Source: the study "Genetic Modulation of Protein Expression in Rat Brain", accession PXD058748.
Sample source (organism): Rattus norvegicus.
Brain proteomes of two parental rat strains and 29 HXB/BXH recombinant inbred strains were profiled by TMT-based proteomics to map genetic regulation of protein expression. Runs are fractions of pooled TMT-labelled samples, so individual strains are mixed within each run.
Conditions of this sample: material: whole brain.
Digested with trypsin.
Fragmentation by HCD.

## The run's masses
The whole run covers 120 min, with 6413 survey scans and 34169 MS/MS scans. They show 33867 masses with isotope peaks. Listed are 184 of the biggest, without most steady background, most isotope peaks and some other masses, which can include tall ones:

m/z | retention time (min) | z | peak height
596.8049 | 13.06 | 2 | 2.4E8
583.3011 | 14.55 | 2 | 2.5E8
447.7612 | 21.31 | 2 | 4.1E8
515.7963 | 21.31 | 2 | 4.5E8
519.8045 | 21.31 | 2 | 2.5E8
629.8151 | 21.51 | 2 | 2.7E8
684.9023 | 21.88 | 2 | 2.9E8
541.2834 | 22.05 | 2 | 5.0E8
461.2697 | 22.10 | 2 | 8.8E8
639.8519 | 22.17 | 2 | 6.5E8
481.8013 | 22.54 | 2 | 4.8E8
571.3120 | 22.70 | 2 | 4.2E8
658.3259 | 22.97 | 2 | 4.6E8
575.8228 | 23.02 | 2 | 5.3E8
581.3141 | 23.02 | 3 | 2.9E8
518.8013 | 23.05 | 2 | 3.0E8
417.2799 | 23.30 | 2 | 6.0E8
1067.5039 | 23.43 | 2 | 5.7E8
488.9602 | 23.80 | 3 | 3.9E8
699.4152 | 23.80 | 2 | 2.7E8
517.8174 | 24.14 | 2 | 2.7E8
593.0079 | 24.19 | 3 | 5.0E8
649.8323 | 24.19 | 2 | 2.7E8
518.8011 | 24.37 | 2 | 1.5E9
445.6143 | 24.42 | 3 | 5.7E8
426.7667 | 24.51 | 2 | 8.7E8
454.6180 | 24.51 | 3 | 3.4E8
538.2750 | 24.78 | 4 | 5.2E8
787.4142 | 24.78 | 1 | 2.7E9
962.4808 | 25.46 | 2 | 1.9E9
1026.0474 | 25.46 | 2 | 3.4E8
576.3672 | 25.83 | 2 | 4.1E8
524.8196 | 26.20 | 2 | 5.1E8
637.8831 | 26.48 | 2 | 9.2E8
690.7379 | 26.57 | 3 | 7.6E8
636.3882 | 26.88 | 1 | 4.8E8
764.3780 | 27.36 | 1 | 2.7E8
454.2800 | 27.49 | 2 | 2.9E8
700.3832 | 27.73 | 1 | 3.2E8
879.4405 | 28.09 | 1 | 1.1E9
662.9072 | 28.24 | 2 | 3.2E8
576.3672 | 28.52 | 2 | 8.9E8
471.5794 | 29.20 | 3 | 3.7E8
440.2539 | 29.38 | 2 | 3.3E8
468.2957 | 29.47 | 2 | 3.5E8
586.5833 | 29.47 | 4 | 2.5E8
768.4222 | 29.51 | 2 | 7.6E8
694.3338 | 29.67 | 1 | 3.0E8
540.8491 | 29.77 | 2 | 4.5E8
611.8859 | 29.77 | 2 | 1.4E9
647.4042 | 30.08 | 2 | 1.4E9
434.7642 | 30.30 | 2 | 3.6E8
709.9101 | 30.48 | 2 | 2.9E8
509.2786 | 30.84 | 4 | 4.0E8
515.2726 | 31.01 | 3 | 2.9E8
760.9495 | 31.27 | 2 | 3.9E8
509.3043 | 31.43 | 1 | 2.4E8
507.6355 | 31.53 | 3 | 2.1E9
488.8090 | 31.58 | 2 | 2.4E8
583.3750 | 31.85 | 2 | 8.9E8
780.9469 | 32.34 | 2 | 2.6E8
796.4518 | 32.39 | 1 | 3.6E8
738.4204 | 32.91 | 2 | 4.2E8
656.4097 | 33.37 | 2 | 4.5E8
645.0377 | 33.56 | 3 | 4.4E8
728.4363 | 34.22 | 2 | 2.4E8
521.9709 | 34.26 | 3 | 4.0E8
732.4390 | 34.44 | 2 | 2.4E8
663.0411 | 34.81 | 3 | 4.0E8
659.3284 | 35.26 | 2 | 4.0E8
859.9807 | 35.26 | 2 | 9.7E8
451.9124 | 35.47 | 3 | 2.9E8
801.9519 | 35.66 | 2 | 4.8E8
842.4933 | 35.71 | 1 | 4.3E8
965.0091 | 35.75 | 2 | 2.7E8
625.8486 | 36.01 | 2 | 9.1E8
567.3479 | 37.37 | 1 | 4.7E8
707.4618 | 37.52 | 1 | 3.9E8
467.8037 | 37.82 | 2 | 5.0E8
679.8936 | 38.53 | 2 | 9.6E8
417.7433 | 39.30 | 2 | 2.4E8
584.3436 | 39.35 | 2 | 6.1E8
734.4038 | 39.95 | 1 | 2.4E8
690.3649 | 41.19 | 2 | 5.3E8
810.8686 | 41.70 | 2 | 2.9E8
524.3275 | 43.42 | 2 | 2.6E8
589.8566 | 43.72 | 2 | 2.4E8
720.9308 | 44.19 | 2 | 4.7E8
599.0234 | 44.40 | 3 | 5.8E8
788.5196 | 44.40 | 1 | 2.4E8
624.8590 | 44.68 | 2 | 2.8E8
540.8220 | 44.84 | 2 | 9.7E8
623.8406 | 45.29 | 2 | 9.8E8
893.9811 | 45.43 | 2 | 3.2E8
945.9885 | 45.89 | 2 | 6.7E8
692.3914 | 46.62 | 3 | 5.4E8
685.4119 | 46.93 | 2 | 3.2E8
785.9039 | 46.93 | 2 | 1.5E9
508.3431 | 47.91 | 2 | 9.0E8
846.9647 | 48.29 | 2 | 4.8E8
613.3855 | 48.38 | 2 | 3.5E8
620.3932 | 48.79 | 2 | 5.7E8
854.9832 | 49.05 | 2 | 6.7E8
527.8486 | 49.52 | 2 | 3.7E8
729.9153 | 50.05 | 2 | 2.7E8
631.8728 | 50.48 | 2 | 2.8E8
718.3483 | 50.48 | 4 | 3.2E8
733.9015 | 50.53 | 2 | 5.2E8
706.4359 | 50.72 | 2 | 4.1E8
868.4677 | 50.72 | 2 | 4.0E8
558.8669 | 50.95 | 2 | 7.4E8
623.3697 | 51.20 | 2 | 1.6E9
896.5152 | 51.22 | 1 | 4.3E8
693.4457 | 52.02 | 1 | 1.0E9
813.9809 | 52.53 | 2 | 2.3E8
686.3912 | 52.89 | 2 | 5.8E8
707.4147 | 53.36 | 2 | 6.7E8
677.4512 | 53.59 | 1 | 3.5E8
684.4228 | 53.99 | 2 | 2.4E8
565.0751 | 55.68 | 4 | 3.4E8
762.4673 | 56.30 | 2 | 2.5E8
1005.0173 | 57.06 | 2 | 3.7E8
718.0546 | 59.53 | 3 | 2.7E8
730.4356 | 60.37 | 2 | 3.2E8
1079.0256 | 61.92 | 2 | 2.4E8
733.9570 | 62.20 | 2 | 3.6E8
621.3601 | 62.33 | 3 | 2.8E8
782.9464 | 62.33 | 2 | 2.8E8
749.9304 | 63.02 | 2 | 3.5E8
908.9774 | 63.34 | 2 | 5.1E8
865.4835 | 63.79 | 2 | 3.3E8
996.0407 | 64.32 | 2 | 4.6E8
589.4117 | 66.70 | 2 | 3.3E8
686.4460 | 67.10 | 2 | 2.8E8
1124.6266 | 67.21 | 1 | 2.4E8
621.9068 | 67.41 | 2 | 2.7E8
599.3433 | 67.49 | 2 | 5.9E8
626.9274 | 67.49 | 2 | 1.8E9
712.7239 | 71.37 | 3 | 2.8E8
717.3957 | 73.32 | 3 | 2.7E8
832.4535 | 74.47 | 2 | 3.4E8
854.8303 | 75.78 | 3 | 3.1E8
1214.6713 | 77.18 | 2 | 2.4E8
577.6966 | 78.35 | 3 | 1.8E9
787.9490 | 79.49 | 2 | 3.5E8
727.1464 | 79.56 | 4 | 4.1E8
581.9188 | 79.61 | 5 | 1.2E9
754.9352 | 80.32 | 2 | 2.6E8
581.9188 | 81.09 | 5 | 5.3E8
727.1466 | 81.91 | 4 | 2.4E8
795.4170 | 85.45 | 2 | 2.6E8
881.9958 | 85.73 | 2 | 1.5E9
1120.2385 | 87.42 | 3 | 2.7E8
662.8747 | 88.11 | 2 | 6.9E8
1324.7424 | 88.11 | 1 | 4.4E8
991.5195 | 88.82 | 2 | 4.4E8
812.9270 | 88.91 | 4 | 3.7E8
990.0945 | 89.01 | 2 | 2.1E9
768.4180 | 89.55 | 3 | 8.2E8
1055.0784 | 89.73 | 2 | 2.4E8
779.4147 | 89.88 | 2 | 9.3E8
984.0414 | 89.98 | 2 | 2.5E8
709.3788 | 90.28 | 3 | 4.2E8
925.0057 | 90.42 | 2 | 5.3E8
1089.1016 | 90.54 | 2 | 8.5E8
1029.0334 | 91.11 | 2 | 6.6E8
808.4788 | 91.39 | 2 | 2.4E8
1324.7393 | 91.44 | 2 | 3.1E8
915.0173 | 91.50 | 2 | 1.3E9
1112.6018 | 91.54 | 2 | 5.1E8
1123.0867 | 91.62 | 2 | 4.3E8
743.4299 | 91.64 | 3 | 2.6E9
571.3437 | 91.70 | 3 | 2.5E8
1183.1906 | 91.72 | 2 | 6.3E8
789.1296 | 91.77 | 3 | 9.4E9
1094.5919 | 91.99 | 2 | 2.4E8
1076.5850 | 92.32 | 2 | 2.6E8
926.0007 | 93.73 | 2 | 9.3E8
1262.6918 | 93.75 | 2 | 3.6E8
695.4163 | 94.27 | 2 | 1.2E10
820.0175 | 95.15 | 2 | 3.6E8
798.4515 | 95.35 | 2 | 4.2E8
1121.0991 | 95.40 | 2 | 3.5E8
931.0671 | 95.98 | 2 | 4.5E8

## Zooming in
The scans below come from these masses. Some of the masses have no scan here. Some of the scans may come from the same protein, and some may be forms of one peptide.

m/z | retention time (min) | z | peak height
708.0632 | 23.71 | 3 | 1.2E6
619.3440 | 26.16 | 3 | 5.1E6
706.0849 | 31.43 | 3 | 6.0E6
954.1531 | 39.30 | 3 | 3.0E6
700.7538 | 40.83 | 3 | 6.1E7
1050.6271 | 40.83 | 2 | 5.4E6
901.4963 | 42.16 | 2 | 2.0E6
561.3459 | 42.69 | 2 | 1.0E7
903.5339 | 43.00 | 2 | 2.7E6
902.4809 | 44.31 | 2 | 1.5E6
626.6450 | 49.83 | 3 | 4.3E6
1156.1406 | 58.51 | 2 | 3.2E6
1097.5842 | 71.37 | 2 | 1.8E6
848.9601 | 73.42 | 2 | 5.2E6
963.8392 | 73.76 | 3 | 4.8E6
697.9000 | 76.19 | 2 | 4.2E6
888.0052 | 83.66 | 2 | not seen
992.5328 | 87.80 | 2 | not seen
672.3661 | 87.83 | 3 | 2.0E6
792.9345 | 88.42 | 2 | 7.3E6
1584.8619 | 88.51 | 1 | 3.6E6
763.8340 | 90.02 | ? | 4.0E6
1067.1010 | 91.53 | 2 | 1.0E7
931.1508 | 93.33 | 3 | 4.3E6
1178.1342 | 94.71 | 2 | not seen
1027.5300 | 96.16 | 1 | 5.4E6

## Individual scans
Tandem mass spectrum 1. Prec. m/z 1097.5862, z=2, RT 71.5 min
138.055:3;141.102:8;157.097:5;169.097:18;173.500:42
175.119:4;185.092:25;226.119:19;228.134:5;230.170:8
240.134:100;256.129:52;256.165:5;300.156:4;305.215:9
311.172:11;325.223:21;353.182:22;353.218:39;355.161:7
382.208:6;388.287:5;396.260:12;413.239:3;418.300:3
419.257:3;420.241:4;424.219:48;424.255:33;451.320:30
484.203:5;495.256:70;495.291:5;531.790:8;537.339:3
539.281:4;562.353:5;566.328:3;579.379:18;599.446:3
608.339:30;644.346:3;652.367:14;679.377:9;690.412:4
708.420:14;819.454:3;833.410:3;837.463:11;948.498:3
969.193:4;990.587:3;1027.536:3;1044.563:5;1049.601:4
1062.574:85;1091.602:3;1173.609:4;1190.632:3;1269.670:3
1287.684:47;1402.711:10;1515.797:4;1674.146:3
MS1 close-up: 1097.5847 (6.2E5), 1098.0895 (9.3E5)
Rank 1: (ac)-AAAPAALALDPQPQEEQK(tmtpro) 0.99
Source protein: Rab GTPase-binding effector protein 2 (Rabep2, Q62835)
What each peak is:
| m/z | ion |
|---|---|
| 141.10 | int. AP-CO |
| 157.10 | a2 |
| 169.10 | int. AP |
| 185.09 | b2 |
| 226.12 | int. PQ |
| 228.13 | a3 |
| 240.13 | int. AAP |
| 256.13 | b3 |
| 256.17 | int. AAL |
| 300.16 | int. ALD |
| 305.22 | tag ion |
| 311.17 | int. AAPA |
| 353.18 | b4 |
| 353.22 | int. PAAL |
| 355.16 | int. PQE |
| 413.24 | int. LALD |
| 424.22 | b5 |
| 424.26 | int. PAALA |
| 451.32 | y1 |
| 484.20 | int. PQEE |
| 495.26 | b6 |
| 537.34 | int. PAALAL |
| 562.35 | y2-NH3 |
| 579.38 | y2 |
| 608.34 | b7 |
| 679.38 | b8 |
| 690.41 | y3-H2O |
| 708.42 | y3 |
| 819.45 | y4-H2O |
| 837.46 | y4 |
| 948.50 | y5-NH3 |
| 1044.56 | y6-H2O |
| 1062.57 | y6 |
| 1173.61 | y7-NH3 |
| 1190.63 | y7 |
| 1269.67 | y8-H2O |
| 1287.68 | y8 |
| 1402.71 | y9 |
| 1515.80 | y10 |

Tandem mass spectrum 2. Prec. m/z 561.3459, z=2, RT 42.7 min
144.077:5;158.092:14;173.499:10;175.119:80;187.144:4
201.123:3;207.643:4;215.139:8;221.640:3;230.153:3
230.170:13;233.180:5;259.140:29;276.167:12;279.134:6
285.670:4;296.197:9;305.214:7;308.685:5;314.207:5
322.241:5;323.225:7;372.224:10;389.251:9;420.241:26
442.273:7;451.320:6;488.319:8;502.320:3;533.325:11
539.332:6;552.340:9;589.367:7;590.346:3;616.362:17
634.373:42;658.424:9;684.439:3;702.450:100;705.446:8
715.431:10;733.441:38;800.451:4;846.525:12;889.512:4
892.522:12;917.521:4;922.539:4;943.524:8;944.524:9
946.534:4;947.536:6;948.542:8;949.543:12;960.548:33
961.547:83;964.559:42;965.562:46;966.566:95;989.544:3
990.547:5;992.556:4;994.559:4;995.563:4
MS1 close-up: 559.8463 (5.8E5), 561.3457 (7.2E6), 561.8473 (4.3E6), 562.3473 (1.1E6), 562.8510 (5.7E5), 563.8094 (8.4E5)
Rank 1: (tmtpro)-DLTVITR 0.99
Source protein: Netrin receptor DCC (Dcc, Q63155)
What each peak is:
| m/z | ion |
|---|---|
| 158.09 | y1-NH3 |
| 175.12 | y1 |
| 187.14 | int. LT-CO |
| 201.12 | int. TV |
| 215.14 | int. LT |
| 259.14 | y2-NH3 |
| 276.17 | y2 |
| 296.20 | int. LTV-H2O |
| 305.21 | tag ion |
| 314.21 | int. LTV |
| 372.22 | y3-NH3 |
| 389.25 | y3 |
| 420.24 | b1 |
| 488.32 | y4 |
| 533.33 | b2 |
| 552.34 | p-H2O^2+ |
| 589.37 | y5 |
| 616.36 | b3-H2O |
| 634.37 | b3 |
| 684.44 | y6-H2O |
| 702.45 | y6 |
| 705.45 | a4 |
| 715.43 | b4-H2O |
| 733.44 | b4 |
| 846.53 | b5 |

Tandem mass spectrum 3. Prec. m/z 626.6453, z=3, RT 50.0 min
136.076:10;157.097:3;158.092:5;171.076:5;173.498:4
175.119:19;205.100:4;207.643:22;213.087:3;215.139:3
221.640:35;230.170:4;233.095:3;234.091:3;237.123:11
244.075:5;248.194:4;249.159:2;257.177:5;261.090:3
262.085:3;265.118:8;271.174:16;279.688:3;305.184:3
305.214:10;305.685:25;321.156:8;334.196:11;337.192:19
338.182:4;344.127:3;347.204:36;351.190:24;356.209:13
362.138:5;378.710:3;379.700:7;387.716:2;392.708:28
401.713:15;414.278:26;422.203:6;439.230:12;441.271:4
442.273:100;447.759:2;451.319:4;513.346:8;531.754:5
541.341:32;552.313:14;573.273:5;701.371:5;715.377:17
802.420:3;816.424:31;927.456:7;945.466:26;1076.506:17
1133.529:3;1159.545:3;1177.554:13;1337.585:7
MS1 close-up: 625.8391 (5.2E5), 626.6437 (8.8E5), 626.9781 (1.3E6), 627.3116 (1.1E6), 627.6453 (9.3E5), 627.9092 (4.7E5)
Rank 1: (tmtpro)-HVC(cam)TMETYITYR 0.99
Source protein: Sorting nexin-30 (Snx30, A0A0G2JUF2)
What each peak is:
| m/z | ion |
|---|---|
| 136.08 | imm(Y) |
| 158.09 | y1-NH3 |
| 175.12 | y1 |
| 205.10 | int. TM-CO |
| 215.14 | int. IT |
| 221.64 | b1^2+ |
| 233.10 | int. TM |
| 234.09 | int. C(cam)T-CO |
| 237.12 | int. TY-CO |
| 244.08 | int. C(cam)T-H2O |
| 261.09 | int. ME |
| 262.09 | int. C(cam)T |
| 265.12 | int. TY |
| 271.17 | b2^2+ |
| 305.21 | tag ion |
| 321.16 | y2-NH3 |
| 338.18 | y2 |
| 344.13 | int. TME-H2O |
| 351.19 | b3^2+ |
| 362.14 | int. TME |
| 392.71 | b4-H2O^2+ |
| 401.71 | b4^2+ |
| 414.28 | a1 |
| 422.20 | y3-NH3 |
| 439.23 | y3 |
| 442.27 | b1 |
| 513.35 | a2 |
| 531.75 | b6^2+ |
| 541.34 | b2 |
| 552.31 | y4 |
| 573.27 | b7-H2O^2+ |
| 701.37 | b3 |
| 715.38 | y5 |
| 802.42 | b4 |
| 816.42 | y6 |
| 927.46 | y7-H2O |
| 945.47 | y7 |
| 1076.51 | y8 |
| 1159.55 | y9-H2O |
| 1177.55 | y9 |
| 1337.59 | y10 |

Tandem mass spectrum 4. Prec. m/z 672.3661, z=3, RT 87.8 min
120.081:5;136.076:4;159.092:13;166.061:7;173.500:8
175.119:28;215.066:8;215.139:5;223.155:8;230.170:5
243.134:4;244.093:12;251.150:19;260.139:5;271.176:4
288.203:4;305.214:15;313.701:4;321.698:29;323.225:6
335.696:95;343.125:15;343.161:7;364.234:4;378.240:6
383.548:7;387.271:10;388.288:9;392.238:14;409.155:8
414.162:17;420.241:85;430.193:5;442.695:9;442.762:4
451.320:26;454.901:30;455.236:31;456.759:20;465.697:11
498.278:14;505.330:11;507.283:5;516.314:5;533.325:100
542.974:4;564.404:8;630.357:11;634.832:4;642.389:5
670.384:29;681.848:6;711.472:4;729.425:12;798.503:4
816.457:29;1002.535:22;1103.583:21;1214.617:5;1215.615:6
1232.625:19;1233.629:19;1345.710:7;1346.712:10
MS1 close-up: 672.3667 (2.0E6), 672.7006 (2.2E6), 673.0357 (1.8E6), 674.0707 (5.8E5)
Rank 1: (tmtpro)-DIHLETWSVNEVLR 0.99
Source protein: Autophagy related 2A (Atg2a, A0A8I6A310)
What each peak is:
| m/z | ion |
|---|---|
| 159.09 | imm(W) |
| 175.12 | y1 |
| 215.14 | int. LE-CO |
| 223.16 | int. IH-CO |
| 243.13 | int. LE |
| 244.09 | int. NE |
| 251.15 | int. IH |
| 271.18 | y2-NH3 |
| 288.20 | y2 |
| 305.21 | tag ion |
| 335.70 | b3^2+ |
| 343.16 | int. VNE |
| 364.23 | int. IHL |
| 387.27 | y3 |
| 392.24 | b4^2+ |
| 420.24 | b1 |
| 430.19 | int. SVNE |
| 456.76 | b5^2+ |
| 498.28 | b6-H2O^2+ |
| 505.33 | a2 |
| 507.28 | b6^2+ |
| 516.31 | y4 |
| 533.33 | b2 |
| 630.36 | y5 |
| 634.83 | b8-H2O^2+ |
| 642.39 | a3 |
| 670.38 | b3 |
| 729.43 | y6 |
| 816.46 | y7 |
| 1002.54 | y8 |
| 1103.58 | y9 |
| 1214.62 | y10-H2O |
| 1215.62 | y10-H2O M+1 |
| 1232.63 | y10 |
| 1233.63 | y10 M+1 |
| 1345.71 | y11 |
| 1346.71 | y11 M+1 |

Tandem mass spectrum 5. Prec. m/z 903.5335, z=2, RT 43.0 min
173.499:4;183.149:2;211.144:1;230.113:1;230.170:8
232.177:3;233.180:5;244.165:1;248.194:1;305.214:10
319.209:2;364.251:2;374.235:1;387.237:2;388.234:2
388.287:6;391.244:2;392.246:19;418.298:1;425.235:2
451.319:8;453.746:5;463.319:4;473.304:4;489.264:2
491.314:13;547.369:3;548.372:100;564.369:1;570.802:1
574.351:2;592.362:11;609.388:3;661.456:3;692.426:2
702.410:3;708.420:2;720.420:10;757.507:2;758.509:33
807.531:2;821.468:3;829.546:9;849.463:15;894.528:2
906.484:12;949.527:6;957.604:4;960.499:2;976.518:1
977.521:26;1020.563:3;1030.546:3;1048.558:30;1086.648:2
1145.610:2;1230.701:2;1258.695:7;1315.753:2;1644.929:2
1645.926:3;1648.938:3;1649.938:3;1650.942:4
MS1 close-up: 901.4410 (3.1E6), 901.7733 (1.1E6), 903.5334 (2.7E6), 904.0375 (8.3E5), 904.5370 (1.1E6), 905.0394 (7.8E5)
Rank 1: (tmtpro)-SVTQEGAAPLPK(tmtpro) 0.99
Source protein: Fibulin-2 (Fbln2, G3V6X1)
What each peak is:
| m/z | ion |
|---|---|
| 183.15 | int. PL-CO |
| 211.14 | int. PL |
| 230.11 | int. TQ |
| 305.21 | tag ion |
| 364.25 | a1 |
| 392.25 | b1 |
| 451.32 | y1 |
| 463.32 | a2 |
| 473.30 | b2-H2O |
| 491.31 | b2 |
| 548.37 | y2 |
| 564.37 | a3 |
| 574.35 | b3-H2O |
| 592.36 | b3 |
| 661.46 | y3 |
| 692.43 | a4 |
| 702.41 | b4-H2O |
| 720.42 | b4 |
| 758.51 | y4 |
| 821.47 | a5 |
| 829.55 | y5 |
| 849.46 | b5 |
| 894.53 | p-H2O^2+ |
| 906.48 | b6 |
| 949.53 | a7 |
| 957.60 | y7 |
| 960.50 | b7-NH3 |
| 977.52 | b7 |
| 1020.56 | a8 |
| 1030.55 | b8-H2O |
| 1048.56 | b8 |
| 1086.65 | y8 |
| 1145.61 | b9 |
| 1230.70 | a10 |
| 1258.70 | b10 |
| 1315.75 | y10 |

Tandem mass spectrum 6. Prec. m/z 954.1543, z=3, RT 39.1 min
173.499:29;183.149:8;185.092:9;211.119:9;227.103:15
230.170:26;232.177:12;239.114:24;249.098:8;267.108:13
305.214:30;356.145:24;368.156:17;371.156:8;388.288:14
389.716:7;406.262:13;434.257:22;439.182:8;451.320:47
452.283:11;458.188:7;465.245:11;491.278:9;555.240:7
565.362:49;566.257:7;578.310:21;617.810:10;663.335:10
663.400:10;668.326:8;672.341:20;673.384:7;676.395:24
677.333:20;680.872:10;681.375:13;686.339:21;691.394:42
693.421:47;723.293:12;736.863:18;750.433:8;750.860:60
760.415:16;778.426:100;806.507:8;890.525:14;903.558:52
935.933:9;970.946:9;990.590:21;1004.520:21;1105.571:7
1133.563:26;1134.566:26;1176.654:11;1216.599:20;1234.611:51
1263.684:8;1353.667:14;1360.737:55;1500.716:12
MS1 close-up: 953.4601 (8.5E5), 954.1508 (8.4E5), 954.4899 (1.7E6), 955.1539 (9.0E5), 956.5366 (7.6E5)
Rank 1: (tmtpro)-EGSLSPEETHEPSGESPIQNK(tmtpro) 0.99
Source protein: Erlin-1 (Erlin1, B1WBY7)
What each peak is:
| m/z | ion |
|---|---|
| 185.09 | int. SP |
| 211.12 | int. TH-CO |
| 227.10 | int. PE |
| 239.11 | int. TH |
| 249.10 | int. HE-H2O |
| 267.11 | int. HE |
| 305.21 | tag ion |
| 356.15 | int. PEE |
| 368.16 | int. ETH |
| 371.16 | int. EPSG |
| 406.26 | a1 |
| 434.26 | b1 |
| 451.32 | y1 |
| 452.28 | y5^2+ |
| 458.19 | int. PSGES |
| 491.28 | b2 |
| 555.24 | int. PSGESP |
| 565.36 | y2 |
| 578.31 | b3 |
| 663.40 | a4 |
| 673.38 | b4-H2O |
| 676.40 | y3-NH3 |
| 677.33 | b10-H2O^2+ |
| 680.87 | y10^2+ |
| 681.38 | y10^2+ M+1 |
| 686.34 | b10^2+ |
| 691.39 | b4 |
| 693.42 | y3 |
| 723.29 | int. PEETHE |
| 750.43 | a5 |
| 750.86 | b11^2+ |
| 760.42 | b5-H2O |
| 778.43 | b5 |
| 806.51 | y4 |
| 903.56 | y5 |
| 935.93 | b15^2+ |
| 990.59 | y6 |
| 1004.52 | b7 |
| 1105.57 | a8 |
| 1133.56 | b8 |
| 1134.57 | b8 M+1 |
| 1176.65 | y8 |
| 1216.60 | b9-H2O |
| 1234.61 | b9 |
| 1263.68 | y9 |
| 1353.67 | b10-H2O |
| 1360.74 | y10 |
| 1500.72 | b11 |

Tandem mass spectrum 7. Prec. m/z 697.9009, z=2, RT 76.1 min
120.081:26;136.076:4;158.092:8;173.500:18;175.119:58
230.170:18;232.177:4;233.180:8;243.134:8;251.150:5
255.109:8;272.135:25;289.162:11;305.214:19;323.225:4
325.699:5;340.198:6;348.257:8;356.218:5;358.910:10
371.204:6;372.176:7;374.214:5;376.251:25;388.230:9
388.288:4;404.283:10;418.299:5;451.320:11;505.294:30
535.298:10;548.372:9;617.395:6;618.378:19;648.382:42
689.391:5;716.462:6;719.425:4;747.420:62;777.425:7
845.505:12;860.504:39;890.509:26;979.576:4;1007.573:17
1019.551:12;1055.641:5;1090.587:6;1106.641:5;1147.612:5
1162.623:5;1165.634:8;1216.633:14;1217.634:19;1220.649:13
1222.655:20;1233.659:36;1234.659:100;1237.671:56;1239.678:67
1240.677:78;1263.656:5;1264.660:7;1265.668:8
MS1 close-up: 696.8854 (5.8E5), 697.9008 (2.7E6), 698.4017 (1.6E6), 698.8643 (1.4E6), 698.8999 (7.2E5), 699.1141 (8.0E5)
Rank 1: (tmtpro)-AEIELFVNR 0.99
Source protein: Transmembrane 9 superfamily member 2 (Tm9sf2, Q66HG5)
What each peak is:
| m/z | ion |
|---|---|
| 120.08 | imm(F) |
| 158.09 | y1-NH3 |
| 175.12 | y1 |
| 243.13 | int. EI |
| 272.14 | y2-NH3 |
| 289.16 | y2 |
| 305.21 | tag ion |
| 348.26 | a1 |
| 356.22 | int. IEL |
| 371.20 | y3-NH3 |
| 372.18 | int. EIE |
| 376.25 | b1 |
| 388.23 | y3 |
| 505.29 | b2 |
| 535.30 | y4 |
| 618.38 | b3 |
| 648.38 | y5 |
| 689.39 | p-NH3^2+ |
| 719.43 | a4 |
| 747.42 | b4 |
| 777.43 | y6 |
| 860.50 | b5 |
| 890.51 | y7 |
| 979.58 | a6 |
| 1007.57 | b6 |
| 1019.55 | y8 |
| 1106.64 | b7 |

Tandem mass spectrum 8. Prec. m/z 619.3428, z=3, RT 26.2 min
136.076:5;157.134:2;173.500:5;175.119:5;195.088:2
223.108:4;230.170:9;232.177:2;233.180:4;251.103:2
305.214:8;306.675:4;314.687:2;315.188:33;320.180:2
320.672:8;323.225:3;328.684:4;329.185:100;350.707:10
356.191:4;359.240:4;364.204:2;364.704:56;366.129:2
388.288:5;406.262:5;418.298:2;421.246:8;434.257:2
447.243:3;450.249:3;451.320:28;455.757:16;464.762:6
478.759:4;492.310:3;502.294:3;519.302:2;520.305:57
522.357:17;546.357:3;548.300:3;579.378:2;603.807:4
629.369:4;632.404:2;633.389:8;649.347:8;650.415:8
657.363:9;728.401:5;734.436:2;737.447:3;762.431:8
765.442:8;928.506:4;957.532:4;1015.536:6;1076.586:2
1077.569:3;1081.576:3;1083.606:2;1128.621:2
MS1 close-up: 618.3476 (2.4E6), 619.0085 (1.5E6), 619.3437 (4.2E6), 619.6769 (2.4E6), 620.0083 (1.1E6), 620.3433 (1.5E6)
Rank 1: (tmtpro)-ENTLHGYGTQK(tmtpro) 0.99
Source protein: TRIO and F-actin binding protein (Triobp, A0ABK0LC42)
What each peak is:
| m/z | ion |
|---|---|
| 136.08 | imm(Y) |
| 305.21 | tag ion |
| 406.26 | a1 |
| 434.26 | b1 |
| 450.25 | b5^2+ |
| 451.32 | y1 |
| 478.76 | b6^2+ |
| 520.31 | a2 |
| 548.30 | b2 |
| 579.38 | y2 |
| 649.35 | b3 |
| 734.44 | a4 |
| 737.45 | y4 |
| 762.43 | b4 |
| 928.51 | p^2+ |
| 957.53 | y6 |
| 1076.59 | y7-H2O |
| 1077.57 | y7-NH3 |

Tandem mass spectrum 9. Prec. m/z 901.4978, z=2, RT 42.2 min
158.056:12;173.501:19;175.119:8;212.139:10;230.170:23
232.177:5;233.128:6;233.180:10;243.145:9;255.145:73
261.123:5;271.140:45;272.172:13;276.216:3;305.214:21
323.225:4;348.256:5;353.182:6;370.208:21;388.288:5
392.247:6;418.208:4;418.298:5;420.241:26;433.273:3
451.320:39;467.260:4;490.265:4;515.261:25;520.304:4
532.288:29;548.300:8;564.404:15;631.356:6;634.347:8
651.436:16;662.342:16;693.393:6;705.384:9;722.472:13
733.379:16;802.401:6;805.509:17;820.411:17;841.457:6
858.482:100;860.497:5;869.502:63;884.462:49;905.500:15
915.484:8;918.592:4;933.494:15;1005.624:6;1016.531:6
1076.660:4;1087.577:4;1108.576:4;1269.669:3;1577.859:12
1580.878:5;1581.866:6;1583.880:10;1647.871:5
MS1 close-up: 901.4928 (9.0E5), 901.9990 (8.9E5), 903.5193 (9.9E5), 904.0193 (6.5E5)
Rank 1: (tmtpro)-DQNASIM(ox)ASLK(tmtpro) 0.99
Source protein: Microtubule-associated protein 6 (Map6, Q63560)
What each peak is:
| m/z | ion |
|---|---|
| 305.21 | tag ion |
| 392.25 | a1 |
| 420.24 | b1 |
| 451.32 | y1 |
| 520.30 | a2 |
| 548.30 | b2 |
| 564.40 | y2 |
| 634.35 | a3 |
| 651.44 | y3 |
| 662.34 | b3 |
| 705.38 | a4 |
| 722.47 | y4 |
| 733.38 | b4 |
| 802.40 | b5-H2O |
| 805.51 | y5-CH4SO |
| 820.41 | b5 |
| 869.50 | y5 |
| 905.50 | a6 |
| 915.48 | b6-H2O |
| 918.59 | y6-CH4SO |
| 933.49 | b6 |
| 1005.62 | y7-CH4SO |
| 1016.53 | b7-CH4SO |
| 1076.66 | y8-CH4SO |

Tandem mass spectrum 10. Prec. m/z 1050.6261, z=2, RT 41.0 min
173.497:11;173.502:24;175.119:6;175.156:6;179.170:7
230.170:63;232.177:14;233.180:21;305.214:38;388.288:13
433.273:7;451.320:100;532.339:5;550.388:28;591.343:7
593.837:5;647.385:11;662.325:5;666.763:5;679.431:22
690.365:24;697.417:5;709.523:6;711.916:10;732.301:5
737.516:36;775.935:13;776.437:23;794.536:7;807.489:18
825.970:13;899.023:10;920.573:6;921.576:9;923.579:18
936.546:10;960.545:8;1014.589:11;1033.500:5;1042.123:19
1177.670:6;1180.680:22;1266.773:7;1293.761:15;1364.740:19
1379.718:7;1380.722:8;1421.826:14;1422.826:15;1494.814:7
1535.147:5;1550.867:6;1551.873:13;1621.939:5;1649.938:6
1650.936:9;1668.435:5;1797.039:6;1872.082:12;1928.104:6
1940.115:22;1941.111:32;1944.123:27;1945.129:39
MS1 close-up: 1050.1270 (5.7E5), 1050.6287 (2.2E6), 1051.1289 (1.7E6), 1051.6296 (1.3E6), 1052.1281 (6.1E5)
Rank 1: (tmtpro)-K(tmtpro)GEQELQEVK(tmtpro) 0.99
Source protein: Amino acid transporter (Slc1a4, A6JQ21)
What each peak is:
| m/z | ion |
|---|---|
| 305.21 | tag ion |
| 451.32 | y1 |
| 550.39 | y2 |
| 647.39 | b6^2+ |
| 679.43 | y3 |
| 709.52 | a1 |
| 737.52 | b1 |
| 775.94 | b8^2+ |
| 776.44 | b8^2+ M+1 |
| 794.54 | b2 |
| 807.49 | y4 |
| 920.57 | y5 |
| 923.58 | b3 |
| 1177.67 | y7 |
| 1180.68 | b5 |
| 1293.76 | b6 |
| 1421.83 | b7 |
| 1422.83 | b7 M+1 |
| 1550.87 | b8 |
| 1621.94 | a9 |
| 1649.94 | b9 |
| 1650.94 | b9 M+1 |

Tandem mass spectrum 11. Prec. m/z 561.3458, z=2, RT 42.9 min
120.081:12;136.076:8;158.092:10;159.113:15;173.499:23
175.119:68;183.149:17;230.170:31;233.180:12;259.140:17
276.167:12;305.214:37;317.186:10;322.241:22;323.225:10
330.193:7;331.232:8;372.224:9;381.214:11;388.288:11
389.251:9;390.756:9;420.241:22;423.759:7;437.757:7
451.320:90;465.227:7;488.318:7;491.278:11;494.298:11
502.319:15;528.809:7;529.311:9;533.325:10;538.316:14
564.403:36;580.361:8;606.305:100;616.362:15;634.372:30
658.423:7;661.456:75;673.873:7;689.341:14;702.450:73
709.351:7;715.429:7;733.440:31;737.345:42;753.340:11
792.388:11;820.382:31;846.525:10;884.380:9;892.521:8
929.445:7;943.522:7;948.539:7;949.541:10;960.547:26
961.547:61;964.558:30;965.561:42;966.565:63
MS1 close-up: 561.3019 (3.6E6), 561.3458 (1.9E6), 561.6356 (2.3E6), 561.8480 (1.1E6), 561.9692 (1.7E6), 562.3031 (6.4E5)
The same precursor as scan 2 and at about the same time. Recurring here: that scan's b3, b4, b5, y1, y2, y3, y4 and y6.
Rank 1: (tmtpro)-DLTVITR 0.98
Source protein: Netrin receptor DCC (Dcc, Q63155)
What each peak is:
| m/z | ion |
|---|---|
| 158.09 | y1-NH3 |
| 175.12 | y1 |
| 259.14 | y2-NH3 |
| 276.17 | y2 |
| 305.21 | tag ion |
| 372.22 | y3-NH3 |
| 389.25 | y3 |
| 420.24 | b1 |
| 488.32 | y4 |
| 533.33 | b2 |
| 616.36 | b3-H2O |
| 634.37 | b3 |
| 702.45 | y6 |
| 715.43 | b4-H2O |
| 733.44 | b4 |
| 846.53 | b5 |
Probably mixed in: (tmtpro)-GEDM(ox)MHPLK(tmtpro) (3+, m/z 561.30): y1 451.32, b2 491.28, y2 564.40, b3 606.31, y3 661.46, b4 753.34, b5 884.38

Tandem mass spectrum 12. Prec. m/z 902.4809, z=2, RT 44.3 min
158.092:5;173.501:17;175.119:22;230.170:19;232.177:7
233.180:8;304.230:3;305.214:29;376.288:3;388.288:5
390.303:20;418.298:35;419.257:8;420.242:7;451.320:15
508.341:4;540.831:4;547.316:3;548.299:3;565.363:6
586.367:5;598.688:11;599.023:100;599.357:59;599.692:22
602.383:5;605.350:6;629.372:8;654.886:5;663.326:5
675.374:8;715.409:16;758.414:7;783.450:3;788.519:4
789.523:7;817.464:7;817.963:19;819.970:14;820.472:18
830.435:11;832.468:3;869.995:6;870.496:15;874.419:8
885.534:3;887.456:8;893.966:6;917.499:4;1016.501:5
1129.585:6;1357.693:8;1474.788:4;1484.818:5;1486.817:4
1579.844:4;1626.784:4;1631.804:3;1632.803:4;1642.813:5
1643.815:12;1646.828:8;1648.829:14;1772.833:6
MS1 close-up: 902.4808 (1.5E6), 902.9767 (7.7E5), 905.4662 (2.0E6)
Rank 1: (tmtpro)-NQQLEEENNLLR 0.90
Source protein: Protein chibby homolog 1 (Cby1, Q8K4I6)
What each peak is:
| m/z | ion |
|---|---|
| 158.09 | y1-NH3 |
| 175.12 | y1 |
| 305.21 | tag ion |
| 419.26 | b1 |
| 547.32 | b2 |
| 629.37 | y5 |
| 675.37 | b3 |
| 758.41 | y6 |
| 887.46 | y7 |
| 893.97 | p-NH3^2+ |
| 917.50 | b5 |
| 1016.50 | y8 |
| 1129.59 | y9 |

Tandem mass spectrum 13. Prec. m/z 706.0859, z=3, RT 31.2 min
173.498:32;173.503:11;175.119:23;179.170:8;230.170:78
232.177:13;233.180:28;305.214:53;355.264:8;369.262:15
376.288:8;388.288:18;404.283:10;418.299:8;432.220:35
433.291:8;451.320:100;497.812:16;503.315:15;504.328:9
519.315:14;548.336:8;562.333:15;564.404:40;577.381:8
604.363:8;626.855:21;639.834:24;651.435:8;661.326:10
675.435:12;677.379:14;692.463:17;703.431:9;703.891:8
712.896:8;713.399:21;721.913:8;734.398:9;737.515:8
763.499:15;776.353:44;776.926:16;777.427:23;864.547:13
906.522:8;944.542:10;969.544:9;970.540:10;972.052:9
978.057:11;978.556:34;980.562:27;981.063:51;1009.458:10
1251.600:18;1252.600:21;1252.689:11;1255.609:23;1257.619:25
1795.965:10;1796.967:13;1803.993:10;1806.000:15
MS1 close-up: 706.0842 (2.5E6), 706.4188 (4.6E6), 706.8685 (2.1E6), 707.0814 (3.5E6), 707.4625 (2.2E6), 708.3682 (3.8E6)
Rank 1: (tmtpro)-K(tmtpro)QEEETAQLK(tmtpro) 0.99
Source protein: RAB GTPase activating protein 1-like (Rabgap1l, A0A8I6AXS5)
What each peak is:
| m/z | ion |
|---|---|
| 305.21 | tag ion |
| 369.26 | b1^2+ |
| 433.29 | b2^2+ |
| 451.32 | y1 |
| 497.81 | b3^2+ |
| 562.33 | b4^2+ |
| 564.40 | y2 |
| 626.86 | b5^2+ |
| 675.44 | y3-NH3 |
| 677.38 | b6^2+ |
| 692.46 | y3 |
| 703.89 | b7-H2O^2+ |
| 712.90 | b7^2+ |
| 737.52 | b1 |
| 763.50 | y4 |
| 776.93 | b8^2+ |
| 777.43 | b8^2+ M+1 |
| 864.55 | y5 |

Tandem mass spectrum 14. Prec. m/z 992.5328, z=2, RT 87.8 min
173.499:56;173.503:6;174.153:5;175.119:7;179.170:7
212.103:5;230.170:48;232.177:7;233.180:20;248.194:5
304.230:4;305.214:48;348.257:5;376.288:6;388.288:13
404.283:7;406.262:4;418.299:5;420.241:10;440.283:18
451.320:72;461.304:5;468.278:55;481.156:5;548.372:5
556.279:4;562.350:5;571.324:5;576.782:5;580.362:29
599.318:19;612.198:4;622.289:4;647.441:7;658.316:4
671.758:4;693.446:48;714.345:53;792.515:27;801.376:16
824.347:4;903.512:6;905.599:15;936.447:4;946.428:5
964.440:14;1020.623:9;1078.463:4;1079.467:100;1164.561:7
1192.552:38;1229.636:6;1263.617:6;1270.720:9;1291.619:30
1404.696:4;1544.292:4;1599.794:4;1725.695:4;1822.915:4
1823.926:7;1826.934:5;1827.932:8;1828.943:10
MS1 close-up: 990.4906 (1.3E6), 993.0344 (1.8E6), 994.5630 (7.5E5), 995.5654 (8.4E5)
Rank 1: (tmtpro)-YMDSYDIVLEK(tmtpro) 0.99
Source protein: 7-methylguanosine phosphate-specific 5'-nucleotidase (Nt5c3b, Q6AYP7)
What each peak is:
| m/z | ion |
|---|---|
| 305.21 | tag ion |
| 440.28 | a1 |
| 451.32 | y1 |
| 468.28 | b1 |
| 481.16 | int. DSYD |
| 562.35 | y2-H2O |
| 571.32 | a2 |
| 580.36 | y2 |
| 599.32 | b2 |
| 693.45 | y3 |
| 714.35 | b3 |
| 792.52 | y4 |
| 801.38 | b4 |
| 905.60 | y5 |
| 936.45 | a5 |
| 946.43 | b5-H2O |
| 964.44 | b5 |
| 1020.62 | y6 |
| 1079.47 | b6 |
| 1164.56 | a7 |
| 1192.55 | b7 |
| 1263.62 | a8 |
| 1270.72 | y8 |
| 1291.62 | b8 |
| 1404.70 | b9 |

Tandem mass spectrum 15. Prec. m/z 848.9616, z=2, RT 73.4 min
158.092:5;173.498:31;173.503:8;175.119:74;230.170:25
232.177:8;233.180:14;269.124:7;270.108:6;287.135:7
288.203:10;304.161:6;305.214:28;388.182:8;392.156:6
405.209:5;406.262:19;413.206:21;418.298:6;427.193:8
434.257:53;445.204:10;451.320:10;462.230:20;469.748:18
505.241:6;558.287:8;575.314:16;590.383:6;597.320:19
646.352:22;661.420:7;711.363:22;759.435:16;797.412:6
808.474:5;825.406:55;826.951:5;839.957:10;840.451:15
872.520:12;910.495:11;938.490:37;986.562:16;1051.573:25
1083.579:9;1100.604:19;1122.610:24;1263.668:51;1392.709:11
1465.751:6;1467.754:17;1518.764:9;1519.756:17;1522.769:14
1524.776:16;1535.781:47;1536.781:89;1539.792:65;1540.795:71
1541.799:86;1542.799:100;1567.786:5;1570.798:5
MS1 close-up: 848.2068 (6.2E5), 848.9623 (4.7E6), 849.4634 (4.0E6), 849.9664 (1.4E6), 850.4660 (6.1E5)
Rank 1: (tmtpro)-EYNNLLALGTER 0.99
Source protein: PTPRF interacting protein alpha 2 (Ppfia2, A0A8I6AM56)
What each peak is:
| m/z | ion |
|---|---|
| 158.09 | y1-NH3 |
| 175.12 | y1 |
| 287.14 | y2-NH3 |
| 304.16 | y2 |
| 305.21 | tag ion |
| 388.18 | y3-NH3 |
| 392.16 | int. YNN |
| 405.21 | y3 |
| 406.26 | a1 |
| 434.26 | b1 |
| 445.20 | y4-NH3 |
| 462.23 | y4 |
| 505.24 | int. YNNL |
| 558.29 | y5-NH3 |
| 575.31 | y5 |
| 597.32 | b2 |
| 646.35 | y6 |
| 711.36 | b3 |
| 759.44 | y7 |
| 797.41 | a4 |
| 825.41 | b4 |
| 839.96 | p-H2O^2+ |
| 840.45 | p-NH3^2+ |
| 872.52 | y8 |
| 910.50 | a5 |
| 938.49 | b5 |
| 986.56 | y9 |
| 1051.57 | b6 |
| 1083.58 | y10-NH3 |
| 1100.60 | y10 |
| 1122.61 | b7 |
| 1263.67 | y11 |

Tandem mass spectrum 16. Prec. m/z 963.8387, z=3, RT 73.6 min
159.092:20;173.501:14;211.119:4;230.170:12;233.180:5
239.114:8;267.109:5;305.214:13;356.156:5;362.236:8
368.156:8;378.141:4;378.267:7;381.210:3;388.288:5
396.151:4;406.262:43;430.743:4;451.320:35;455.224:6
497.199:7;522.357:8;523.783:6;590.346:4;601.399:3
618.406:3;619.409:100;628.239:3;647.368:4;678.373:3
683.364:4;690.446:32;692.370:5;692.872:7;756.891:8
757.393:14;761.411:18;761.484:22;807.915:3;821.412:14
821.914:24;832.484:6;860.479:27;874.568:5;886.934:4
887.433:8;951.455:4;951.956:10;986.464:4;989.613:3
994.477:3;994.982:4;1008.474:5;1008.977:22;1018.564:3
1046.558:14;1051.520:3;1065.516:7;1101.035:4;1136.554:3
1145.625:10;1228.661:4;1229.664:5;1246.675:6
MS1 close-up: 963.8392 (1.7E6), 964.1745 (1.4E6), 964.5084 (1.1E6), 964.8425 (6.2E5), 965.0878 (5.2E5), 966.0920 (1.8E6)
Rank 1: (tmtpro)-TPSGNVWVTHEEMENLAAPAK(tmtpro) 0.99
Source protein: PTPRF interacting protein alpha 2 (Ppfia2, A0A8I6AM56)
What each peak is:
| m/z | ion |
|---|---|
| 159.09 | imm(W) |
| 211.12 | int. TH-CO |
| 239.11 | int. TH |
| 267.11 | int. HE |
| 305.21 | tag ion |
| 356.16 | int. PSGN |
| 368.16 | int. THE |
| 378.14 | int. HEE-H2O |
| 378.27 | a1 |
| 396.15 | int. HEE |
| 406.26 | b1 |
| 451.32 | y1 |
| 455.22 | int. PSGNV |
| 497.20 | int. THEE |
| 522.36 | y2 |
| 590.35 | b3 |
| 601.40 | y3-H2O |
| 619.41 | y3 |
| 647.37 | b4 |
| 683.36 | b10-H2O^2+ |
| 690.45 | y4 |
| 692.37 | b10^2+ |
| 692.87 | b10^2+ M+1 |
| 756.89 | b11^2+ |
| 757.39 | b11^2+ M+1 |
| 761.41 | b5 |
| 761.48 | y5 |
| 821.41 | b12^2+ |
| 821.91 | b12^2+ M+1 |
| 832.48 | a6 |
| 860.48 | b6 |
| 874.57 | y6 |
| 886.93 | b13^2+ |
| 887.43 | b13^2+ M+1 |
| 951.46 | b14^2+ |
| 1008.47 | b15^2+ |
| 1018.56 | a7 |
| 1046.56 | b7 |
| 1145.63 | b8 |
| 1228.66 | b9-H2O |
| 1229.66 | b9-H2O M+1 |
| 1246.68 | b9 |

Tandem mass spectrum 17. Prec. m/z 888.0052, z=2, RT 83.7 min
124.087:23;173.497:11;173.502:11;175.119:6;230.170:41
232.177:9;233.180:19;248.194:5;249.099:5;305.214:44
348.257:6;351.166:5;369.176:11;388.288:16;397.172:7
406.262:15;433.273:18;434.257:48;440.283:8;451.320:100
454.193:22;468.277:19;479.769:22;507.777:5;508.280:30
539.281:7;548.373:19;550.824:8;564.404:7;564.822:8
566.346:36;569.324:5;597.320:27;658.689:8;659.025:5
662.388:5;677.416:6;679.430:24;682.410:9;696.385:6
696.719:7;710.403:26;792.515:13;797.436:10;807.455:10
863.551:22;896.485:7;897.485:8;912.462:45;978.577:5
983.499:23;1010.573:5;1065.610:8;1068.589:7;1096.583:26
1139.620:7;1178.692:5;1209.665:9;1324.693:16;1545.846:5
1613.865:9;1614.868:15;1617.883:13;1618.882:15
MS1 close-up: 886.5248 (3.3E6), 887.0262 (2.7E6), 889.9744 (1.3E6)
Rank 1: (tmtpro)-EYLSDALLDK(tmtpro) 0.99
Source protein: Kinase D-interacting substrate of 220 kDa (Kidins220, Q9EQG6)
What each peak is:
| m/z | ion |
|---|---|
| 305.21 | tag ion |
| 406.26 | a1 |
| 434.26 | b1 |
| 451.32 | y1 |
| 566.35 | y2 |
| 569.32 | a2 |
| 597.32 | b2 |
| 679.43 | y3 |
| 682.41 | a3 |
| 710.40 | b3 |
| 792.52 | y4 |
| 797.44 | b4 |
| 863.55 | y5 |
| 912.46 | b5 |
| 978.58 | y6 |
| 983.50 | b6 |
| 1065.61 | y7 |
| 1068.59 | a7 |
| 1096.58 | b7 |
| 1178.69 | y8 |
| 1209.67 | b8 |
| 1324.69 | b9 |

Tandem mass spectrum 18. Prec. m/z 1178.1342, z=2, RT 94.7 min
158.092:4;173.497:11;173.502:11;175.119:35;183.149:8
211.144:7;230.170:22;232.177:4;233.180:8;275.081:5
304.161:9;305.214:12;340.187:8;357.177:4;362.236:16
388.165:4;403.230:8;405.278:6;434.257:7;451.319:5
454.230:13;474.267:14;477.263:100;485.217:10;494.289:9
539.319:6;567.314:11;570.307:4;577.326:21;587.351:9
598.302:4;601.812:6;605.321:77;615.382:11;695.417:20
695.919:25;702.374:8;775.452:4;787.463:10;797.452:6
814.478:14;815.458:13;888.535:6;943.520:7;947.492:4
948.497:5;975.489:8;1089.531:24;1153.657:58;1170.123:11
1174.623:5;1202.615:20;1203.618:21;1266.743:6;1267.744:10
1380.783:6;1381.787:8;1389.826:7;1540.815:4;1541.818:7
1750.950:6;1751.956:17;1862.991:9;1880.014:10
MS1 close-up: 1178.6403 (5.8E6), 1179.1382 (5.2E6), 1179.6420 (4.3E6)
Rank 1: (tmtpro)-GDQPLC(cam)NIPIENILAVER 0.99
Source protein: Ras GTPase-activating protein 3 (Rasa3, Q9QYJ2)
What each peak is:
| m/z | ion |
|---|---|
| 158.09 | y1-NH3 |
| 175.12 | y1 |
| 183.15 | int. PL-CO |
| 211.14 | int. PL |
| 275.08 | int. C(cam)N |
| 304.16 | y2 |
| 305.21 | tag ion |
| 340.19 | int. PIE |
| 357.18 | int. IEN |
| 362.24 | b1 |
| 388.17 | int. LC(cam)N |
| 403.23 | y3 |
| 454.23 | int. DQPL |
| 474.27 | y4 |
| 477.26 | b2 |
| 485.22 | int. PLC(cam)N |
| 567.31 | int. PIENI |
| 577.33 | y10^2+ |
| 587.35 | y5 |
| 598.30 | int. PLC(cam)NI |
| 605.32 | b3 |
| 702.37 | b4 |
| 787.46 | a5 |
| 797.45 | b5-H2O |
| 814.48 | y7 |
| 815.46 | b5 |
| 943.52 | y8 |
| 947.49 | a6 |
| 948.50 | a6 M+1 |
| 975.49 | b6 |
| 1089.53 | b7 |
| 1153.66 | y10 |
| 1174.62 | a8 |
| 1202.62 | b8 |
| 1203.62 | b8 M+1 |
| 1266.74 | y11 |
| 1380.78 | y12 |
| 1381.79 | y12 M+1 |
| 1540.82 | y13 |
| 1541.82 | y13 M+1 |
| 1750.95 | y15 |

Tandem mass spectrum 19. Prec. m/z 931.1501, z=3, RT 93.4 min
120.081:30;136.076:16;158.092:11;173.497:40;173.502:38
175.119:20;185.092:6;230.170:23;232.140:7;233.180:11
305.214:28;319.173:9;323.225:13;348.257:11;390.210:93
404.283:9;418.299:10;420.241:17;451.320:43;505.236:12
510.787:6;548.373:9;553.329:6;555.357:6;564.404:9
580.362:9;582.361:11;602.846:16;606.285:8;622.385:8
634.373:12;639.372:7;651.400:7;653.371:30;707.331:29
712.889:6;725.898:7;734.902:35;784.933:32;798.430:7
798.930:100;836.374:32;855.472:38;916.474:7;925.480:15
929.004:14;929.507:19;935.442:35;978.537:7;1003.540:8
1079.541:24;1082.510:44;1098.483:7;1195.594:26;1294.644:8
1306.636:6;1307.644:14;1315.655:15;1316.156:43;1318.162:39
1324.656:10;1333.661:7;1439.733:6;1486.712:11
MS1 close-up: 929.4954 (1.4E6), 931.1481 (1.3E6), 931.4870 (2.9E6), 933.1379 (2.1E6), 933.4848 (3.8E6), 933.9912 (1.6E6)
Rank 1: (tmtpro)-TLDRETIATYQLFVETTDASGR 0.98
Source protein: Cadherin-13 (Cdh13, F1M7X3)
What each peak is:
| m/z | ion |
|---|---|
| 120.08 | imm(F) |
| 136.08 | imm(Y) |
| 158.09 | y1-NH3 |
| 175.12 | y1 |
| 232.14 | y2 |
| 305.21 | tag ion |
| 319.17 | y3 |
| 390.21 | y4 |
| 505.24 | y5 |
| 510.79 | b6^2+ |
| 602.85 | b8^2+ |
| 606.29 | y6 |
| 634.37 | b3 |
| 653.37 | b9^2+ |
| 707.33 | y7 |
| 725.90 | b10-H2O^2+ |
| 734.90 | b10^2+ |
| 798.93 | b11^2+ |
| 836.37 | y8 |
| 855.47 | b12^2+ |
| 925.48 | p-NH3^3+ |
| 929.00 | b13^2+ |
| 929.51 | b13^2+ M+1 |
| 935.44 | y9 |
| 978.54 | b14^2+ |
| 1003.54 | b6-NH3 |
| 1079.54 | y19^2+ |
| 1082.51 | y10 |
| 1195.59 | y11 |
| 1306.64 | y12-NH3 |
| 1486.71 | y13 |

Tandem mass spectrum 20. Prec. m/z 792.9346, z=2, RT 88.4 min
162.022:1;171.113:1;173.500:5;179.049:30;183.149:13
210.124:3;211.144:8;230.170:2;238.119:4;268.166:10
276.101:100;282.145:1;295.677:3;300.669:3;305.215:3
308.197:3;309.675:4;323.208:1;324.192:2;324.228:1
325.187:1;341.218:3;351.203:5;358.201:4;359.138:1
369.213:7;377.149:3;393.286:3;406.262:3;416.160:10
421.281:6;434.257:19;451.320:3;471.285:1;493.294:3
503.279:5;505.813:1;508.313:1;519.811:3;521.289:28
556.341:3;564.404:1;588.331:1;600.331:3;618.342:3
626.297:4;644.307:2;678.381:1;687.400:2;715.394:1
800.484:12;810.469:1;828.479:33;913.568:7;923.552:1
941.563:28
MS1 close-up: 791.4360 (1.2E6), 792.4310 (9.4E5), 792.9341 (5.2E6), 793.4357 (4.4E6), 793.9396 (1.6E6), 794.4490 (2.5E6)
Rank 1: (tmtpro)-ESPPLLPLGTPC(cam) 0.99
Source protein: G-protein coupled receptor 37-like 1 (Gpr37l1, Q9QYC5)
What each peak is:
| m/z | ion |
|---|---|
| 171.11 | int. LG |
| 179.05 | y1 |
| 183.15 | int. PL-CO |
| 211.14 | int. PL |
| 268.17 | int. PLG |
| 276.10 | y2 |
| 282.15 | int. SPP |
| 305.22 | tag ion |
| 308.20 | int. PPL |
| 324.23 | int. PLL |
| 359.14 | y3-H2O |
| 369.21 | int. PLGT |
| 377.15 | y3 |
| 406.26 | a1 |
| 416.16 | y4-H2O |
| 421.28 | int. PPLL |
| 434.26 | b1 |
| 493.29 | a2 |
| 503.28 | b2-H2O |
| 521.29 | b2 |
| 600.33 | b3-H2O |
| 618.34 | b3 |
| 626.30 | y6-H2O |
| 644.31 | y6 |
| 687.40 | a4 |
| 715.39 | b4 |
| 800.48 | a5 |
| 810.47 | b5-H2O |
| 828.48 | b5 |
| 913.57 | a6 |
| 923.55 | b6-H2O |
| 941.56 | b6 |

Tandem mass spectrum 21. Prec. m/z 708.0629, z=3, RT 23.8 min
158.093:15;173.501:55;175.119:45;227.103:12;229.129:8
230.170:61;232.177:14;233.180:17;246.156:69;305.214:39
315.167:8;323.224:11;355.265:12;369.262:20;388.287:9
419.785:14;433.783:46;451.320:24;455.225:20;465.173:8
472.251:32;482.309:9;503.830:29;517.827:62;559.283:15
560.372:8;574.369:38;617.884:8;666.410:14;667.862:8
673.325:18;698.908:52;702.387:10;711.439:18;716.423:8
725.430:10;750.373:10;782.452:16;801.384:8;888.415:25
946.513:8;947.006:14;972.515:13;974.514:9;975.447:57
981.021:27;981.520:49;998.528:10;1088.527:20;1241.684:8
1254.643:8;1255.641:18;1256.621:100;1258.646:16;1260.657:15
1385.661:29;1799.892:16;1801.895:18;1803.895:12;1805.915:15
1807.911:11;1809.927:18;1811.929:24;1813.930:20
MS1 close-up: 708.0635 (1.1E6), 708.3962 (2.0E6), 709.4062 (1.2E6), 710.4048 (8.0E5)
Rank 1: (tmtpro)-K(tmtpro)EPAISSQNSPEAR 0.99
Source protein: Transcription elongation factor A protein 1 (Tcea1, Q4KLL0)
What each peak is:
| m/z | ion |
|---|---|
| 158.09 | y1-NH3 |
| 175.12 | y1 |
| 227.10 | int. EP |
| 229.13 | y2-NH3 |
| 246.16 | y2 |
| 305.21 | tag ion |
| 369.26 | b1^2+ |
| 433.78 | b2^2+ |
| 455.23 | y4-NH3 |
| 472.25 | y4 |
| 482.31 | b3^2+ |
| 517.83 | b4^2+ |
| 559.28 | y5 |
| 574.37 | b5^2+ |
| 617.88 | b6^2+ |
| 673.33 | y6 |
| 702.39 | p-NH3^3+ |
| 716.42 | b8-H2O^2+ |
| 725.43 | b8^2+ |
| 782.45 | b9^2+ |
| 801.38 | y7 |
| 888.42 | y8 |
| 975.45 | y9 |
| 1088.53 | y10 |
| 1256.62 | y12 |
| 1385.66 | y13 |

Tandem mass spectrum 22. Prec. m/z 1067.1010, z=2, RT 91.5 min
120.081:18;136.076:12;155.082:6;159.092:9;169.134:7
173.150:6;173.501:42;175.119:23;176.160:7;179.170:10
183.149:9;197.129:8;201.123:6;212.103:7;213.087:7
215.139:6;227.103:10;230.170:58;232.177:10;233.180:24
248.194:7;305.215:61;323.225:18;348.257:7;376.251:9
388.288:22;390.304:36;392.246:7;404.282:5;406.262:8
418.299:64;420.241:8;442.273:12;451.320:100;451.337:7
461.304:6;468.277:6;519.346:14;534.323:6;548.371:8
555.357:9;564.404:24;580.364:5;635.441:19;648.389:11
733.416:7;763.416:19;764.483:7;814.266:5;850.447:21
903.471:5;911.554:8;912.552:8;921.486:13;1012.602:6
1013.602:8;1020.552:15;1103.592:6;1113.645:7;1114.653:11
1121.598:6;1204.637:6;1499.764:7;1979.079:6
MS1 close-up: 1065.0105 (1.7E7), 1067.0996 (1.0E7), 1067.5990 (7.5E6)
Rank 1: (tmtpro)-ITEDSAVTTFEALK(tmtpro) 0.99
Source protein: E3 ubiquitin-protein ligase RNF220 (Rnf220, A0A8I6AQ97)
What each peak is:
| m/z | ion |
|---|---|
| 120.08 | imm(F) |
| 201.12 | int. VT |
| 305.22 | tag ion |
| 390.30 | a1 |
| 418.30 | b1 |
| 451.32 | y1 |
| 519.35 | b2 |
| 564.40 | y2 |
| 635.44 | y3 |
| 648.39 | b3 |
| 763.42 | b4 |
| 764.48 | y4 |
| 850.45 | b5 |
| 903.47 | b6-H2O |
| 911.55 | y5 |
| 912.55 | y5 M+1 |
| 921.49 | b6 |
| 1012.60 | y6 |
| 1013.60 | y6 M+1 |
| 1020.55 | b7 |
| 1103.59 | b8-H2O |
| 1113.65 | y7 |
| 1121.60 | b8 |
| 1204.64 | b9-H2O |

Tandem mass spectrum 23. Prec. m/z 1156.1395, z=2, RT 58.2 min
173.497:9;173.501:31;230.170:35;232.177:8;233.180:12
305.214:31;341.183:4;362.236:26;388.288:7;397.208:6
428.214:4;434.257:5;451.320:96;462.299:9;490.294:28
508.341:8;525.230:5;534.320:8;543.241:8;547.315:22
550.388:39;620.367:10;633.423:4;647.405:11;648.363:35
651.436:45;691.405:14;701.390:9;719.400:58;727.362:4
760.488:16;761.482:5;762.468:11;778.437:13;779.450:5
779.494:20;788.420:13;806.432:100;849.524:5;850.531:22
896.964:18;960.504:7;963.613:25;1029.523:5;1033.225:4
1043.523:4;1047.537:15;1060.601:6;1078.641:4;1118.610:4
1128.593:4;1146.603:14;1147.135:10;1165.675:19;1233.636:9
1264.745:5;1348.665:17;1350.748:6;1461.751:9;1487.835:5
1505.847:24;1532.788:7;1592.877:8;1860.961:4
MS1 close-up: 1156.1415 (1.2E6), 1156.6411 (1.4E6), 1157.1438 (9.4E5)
Rank 1: (tmtpro)-GQGTASPGSVSDLAQTVK(tmtpro) 0.99
Source protein: Adenylate cyclase type 9 (Adcy9, M0R5U4)
What each peak is:
| m/z | ion |
|---|---|
| 305.21 | tag ion |
| 341.18 | int. PGSV |
| 362.24 | b1 |
| 428.21 | int. DLAQ |
| 451.32 | y1 |
| 462.30 | a2 |
| 490.29 | b2 |
| 543.24 | int. PGSVSD |
| 547.32 | b3 |
| 550.39 | y2 |
| 620.37 | a4 |
| 633.42 | y3-H2O |
| 648.36 | b4 |
| 651.44 | y3 |
| 691.41 | a5 |
| 701.39 | b5-H2O |
| 719.40 | b5 |
| 761.48 | y4-H2O |
| 762.47 | y4-NH3 |
| 778.44 | a6 |
| 779.49 | y4 |
| 788.42 | b6-H2O |
| 806.43 | b6 |
| 850.53 | y5 |
| 960.50 | b8 |
| 963.61 | y6 |
| 1029.52 | b9-H2O |
| 1047.54 | b9 |
| 1078.64 | y7 |
| 1118.61 | a10 |
| 1128.59 | b10-H2O |
| 1146.60 | b10 |
| 1147.14 | p-H2O^2+ |
| 1165.68 | y8 |
| 1233.64 | b11 |
| 1264.75 | y9 |
| 1348.67 | b12 |
| 1461.75 | b13 |
| 1487.84 | y12-H2O |
| 1505.85 | y12 |
| 1532.79 | b14 |
| 1592.88 | y13 |
| 1860.96 | b17 |

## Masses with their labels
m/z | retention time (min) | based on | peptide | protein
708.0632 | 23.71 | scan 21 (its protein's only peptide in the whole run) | (tmtpro)-K(tmtpro)EPAISSQNSPEAR | Tcea1 (rests on one peptide)
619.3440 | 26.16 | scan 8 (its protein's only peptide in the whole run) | (tmtpro)-ENTLHGYGTQK(tmtpro) | Triobp (rests on one peptide)
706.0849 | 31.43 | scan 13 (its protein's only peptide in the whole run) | (tmtpro)-K(tmtpro)QEEETAQLK(tmtpro) | Rabgap1l (rests on one peptide)
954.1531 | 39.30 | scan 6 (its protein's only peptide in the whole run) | (tmtpro)-EGSLSPEETHEPSGESPIQNK(tmtpro) | Erlin1 (rests on one peptide)
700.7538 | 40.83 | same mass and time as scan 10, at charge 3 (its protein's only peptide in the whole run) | (tmtpro)-K(tmtpro)GEQELQEVK(tmtpro) | Slc1a4 (rests on one peptide)
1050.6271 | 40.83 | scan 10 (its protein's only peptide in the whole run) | (tmtpro)-K(tmtpro)GEQELQEVK(tmtpro) | Slc1a4 (rests on one peptide)
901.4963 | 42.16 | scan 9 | (tmtpro)-DQNASIM(ox)ASLK(tmtpro) | Map6
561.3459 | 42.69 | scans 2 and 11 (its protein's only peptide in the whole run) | (tmtpro)-DLTVITR | Dcc (rests on one peptide)
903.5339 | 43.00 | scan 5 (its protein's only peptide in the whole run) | (tmtpro)-SVTQEGAAPLPK(tmtpro) | Fbln2 (rests on one peptide)
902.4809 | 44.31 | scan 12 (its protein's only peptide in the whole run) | (tmtpro)-NQQLEEENNLLR | Cby1 (rests on one peptide)
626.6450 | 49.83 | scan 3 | (tmtpro)-HVC(cam)TMETYITYR | Snx30
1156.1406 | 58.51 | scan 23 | (tmtpro)-GQGTASPGSVSDLAQTVK(tmtpro) | Adcy9
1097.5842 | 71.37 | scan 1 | (ac)-AAAPAALALDPQPQEEQK(tmtpro) | Rabep2
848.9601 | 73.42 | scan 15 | (tmtpro)-EYNNLLALGTER | Ppfia2
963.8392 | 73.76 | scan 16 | (tmtpro)-TPSGNVWVTHEEMENLAAPAK(tmtpro) | Ppfia2
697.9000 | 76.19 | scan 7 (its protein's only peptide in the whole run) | (tmtpro)-AEIELFVNR | Tm9sf2 (rests on one peptide)
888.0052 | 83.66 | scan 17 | (tmtpro)-EYLSDALLDK(tmtpro) | Kidins220
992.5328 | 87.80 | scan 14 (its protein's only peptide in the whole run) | (tmtpro)-YMDSYDIVLEK(tmtpro) | Nt5c3b (rests on one peptide)
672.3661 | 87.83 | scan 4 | (tmtpro)-DIHLETWSVNEVLR | Atg2a
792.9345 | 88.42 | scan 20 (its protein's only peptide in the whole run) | (tmtpro)-ESPPLLPLGTPC(cam) | Gpr37l1 (rests on one peptide)
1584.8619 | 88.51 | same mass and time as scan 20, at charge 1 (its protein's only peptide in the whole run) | (tmtpro)-ESPPLLPLGTPC(cam) | Gpr37l1 (rests on one peptide)
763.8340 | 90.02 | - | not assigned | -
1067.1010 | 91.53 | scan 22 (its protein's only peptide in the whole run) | (tmtpro)-ITEDSAVTTFEALK(tmtpro) | Rnf220 (rests on one peptide)
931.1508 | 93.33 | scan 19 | (tmtpro)-TLDRETIATYQLFVETTDASGR | Cdh13
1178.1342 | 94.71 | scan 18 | (tmtpro)-GDQPLC(cam)NIPIENILAVER | Rasa3
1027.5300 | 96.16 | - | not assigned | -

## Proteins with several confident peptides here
- Scans 15 and 16: 2 peptides of PTPRF interacting protein alpha 2 (Ppfia2, A0A8I6AM56). These scans cover residues 979-999 and 1174-1185 of its 1261 residues.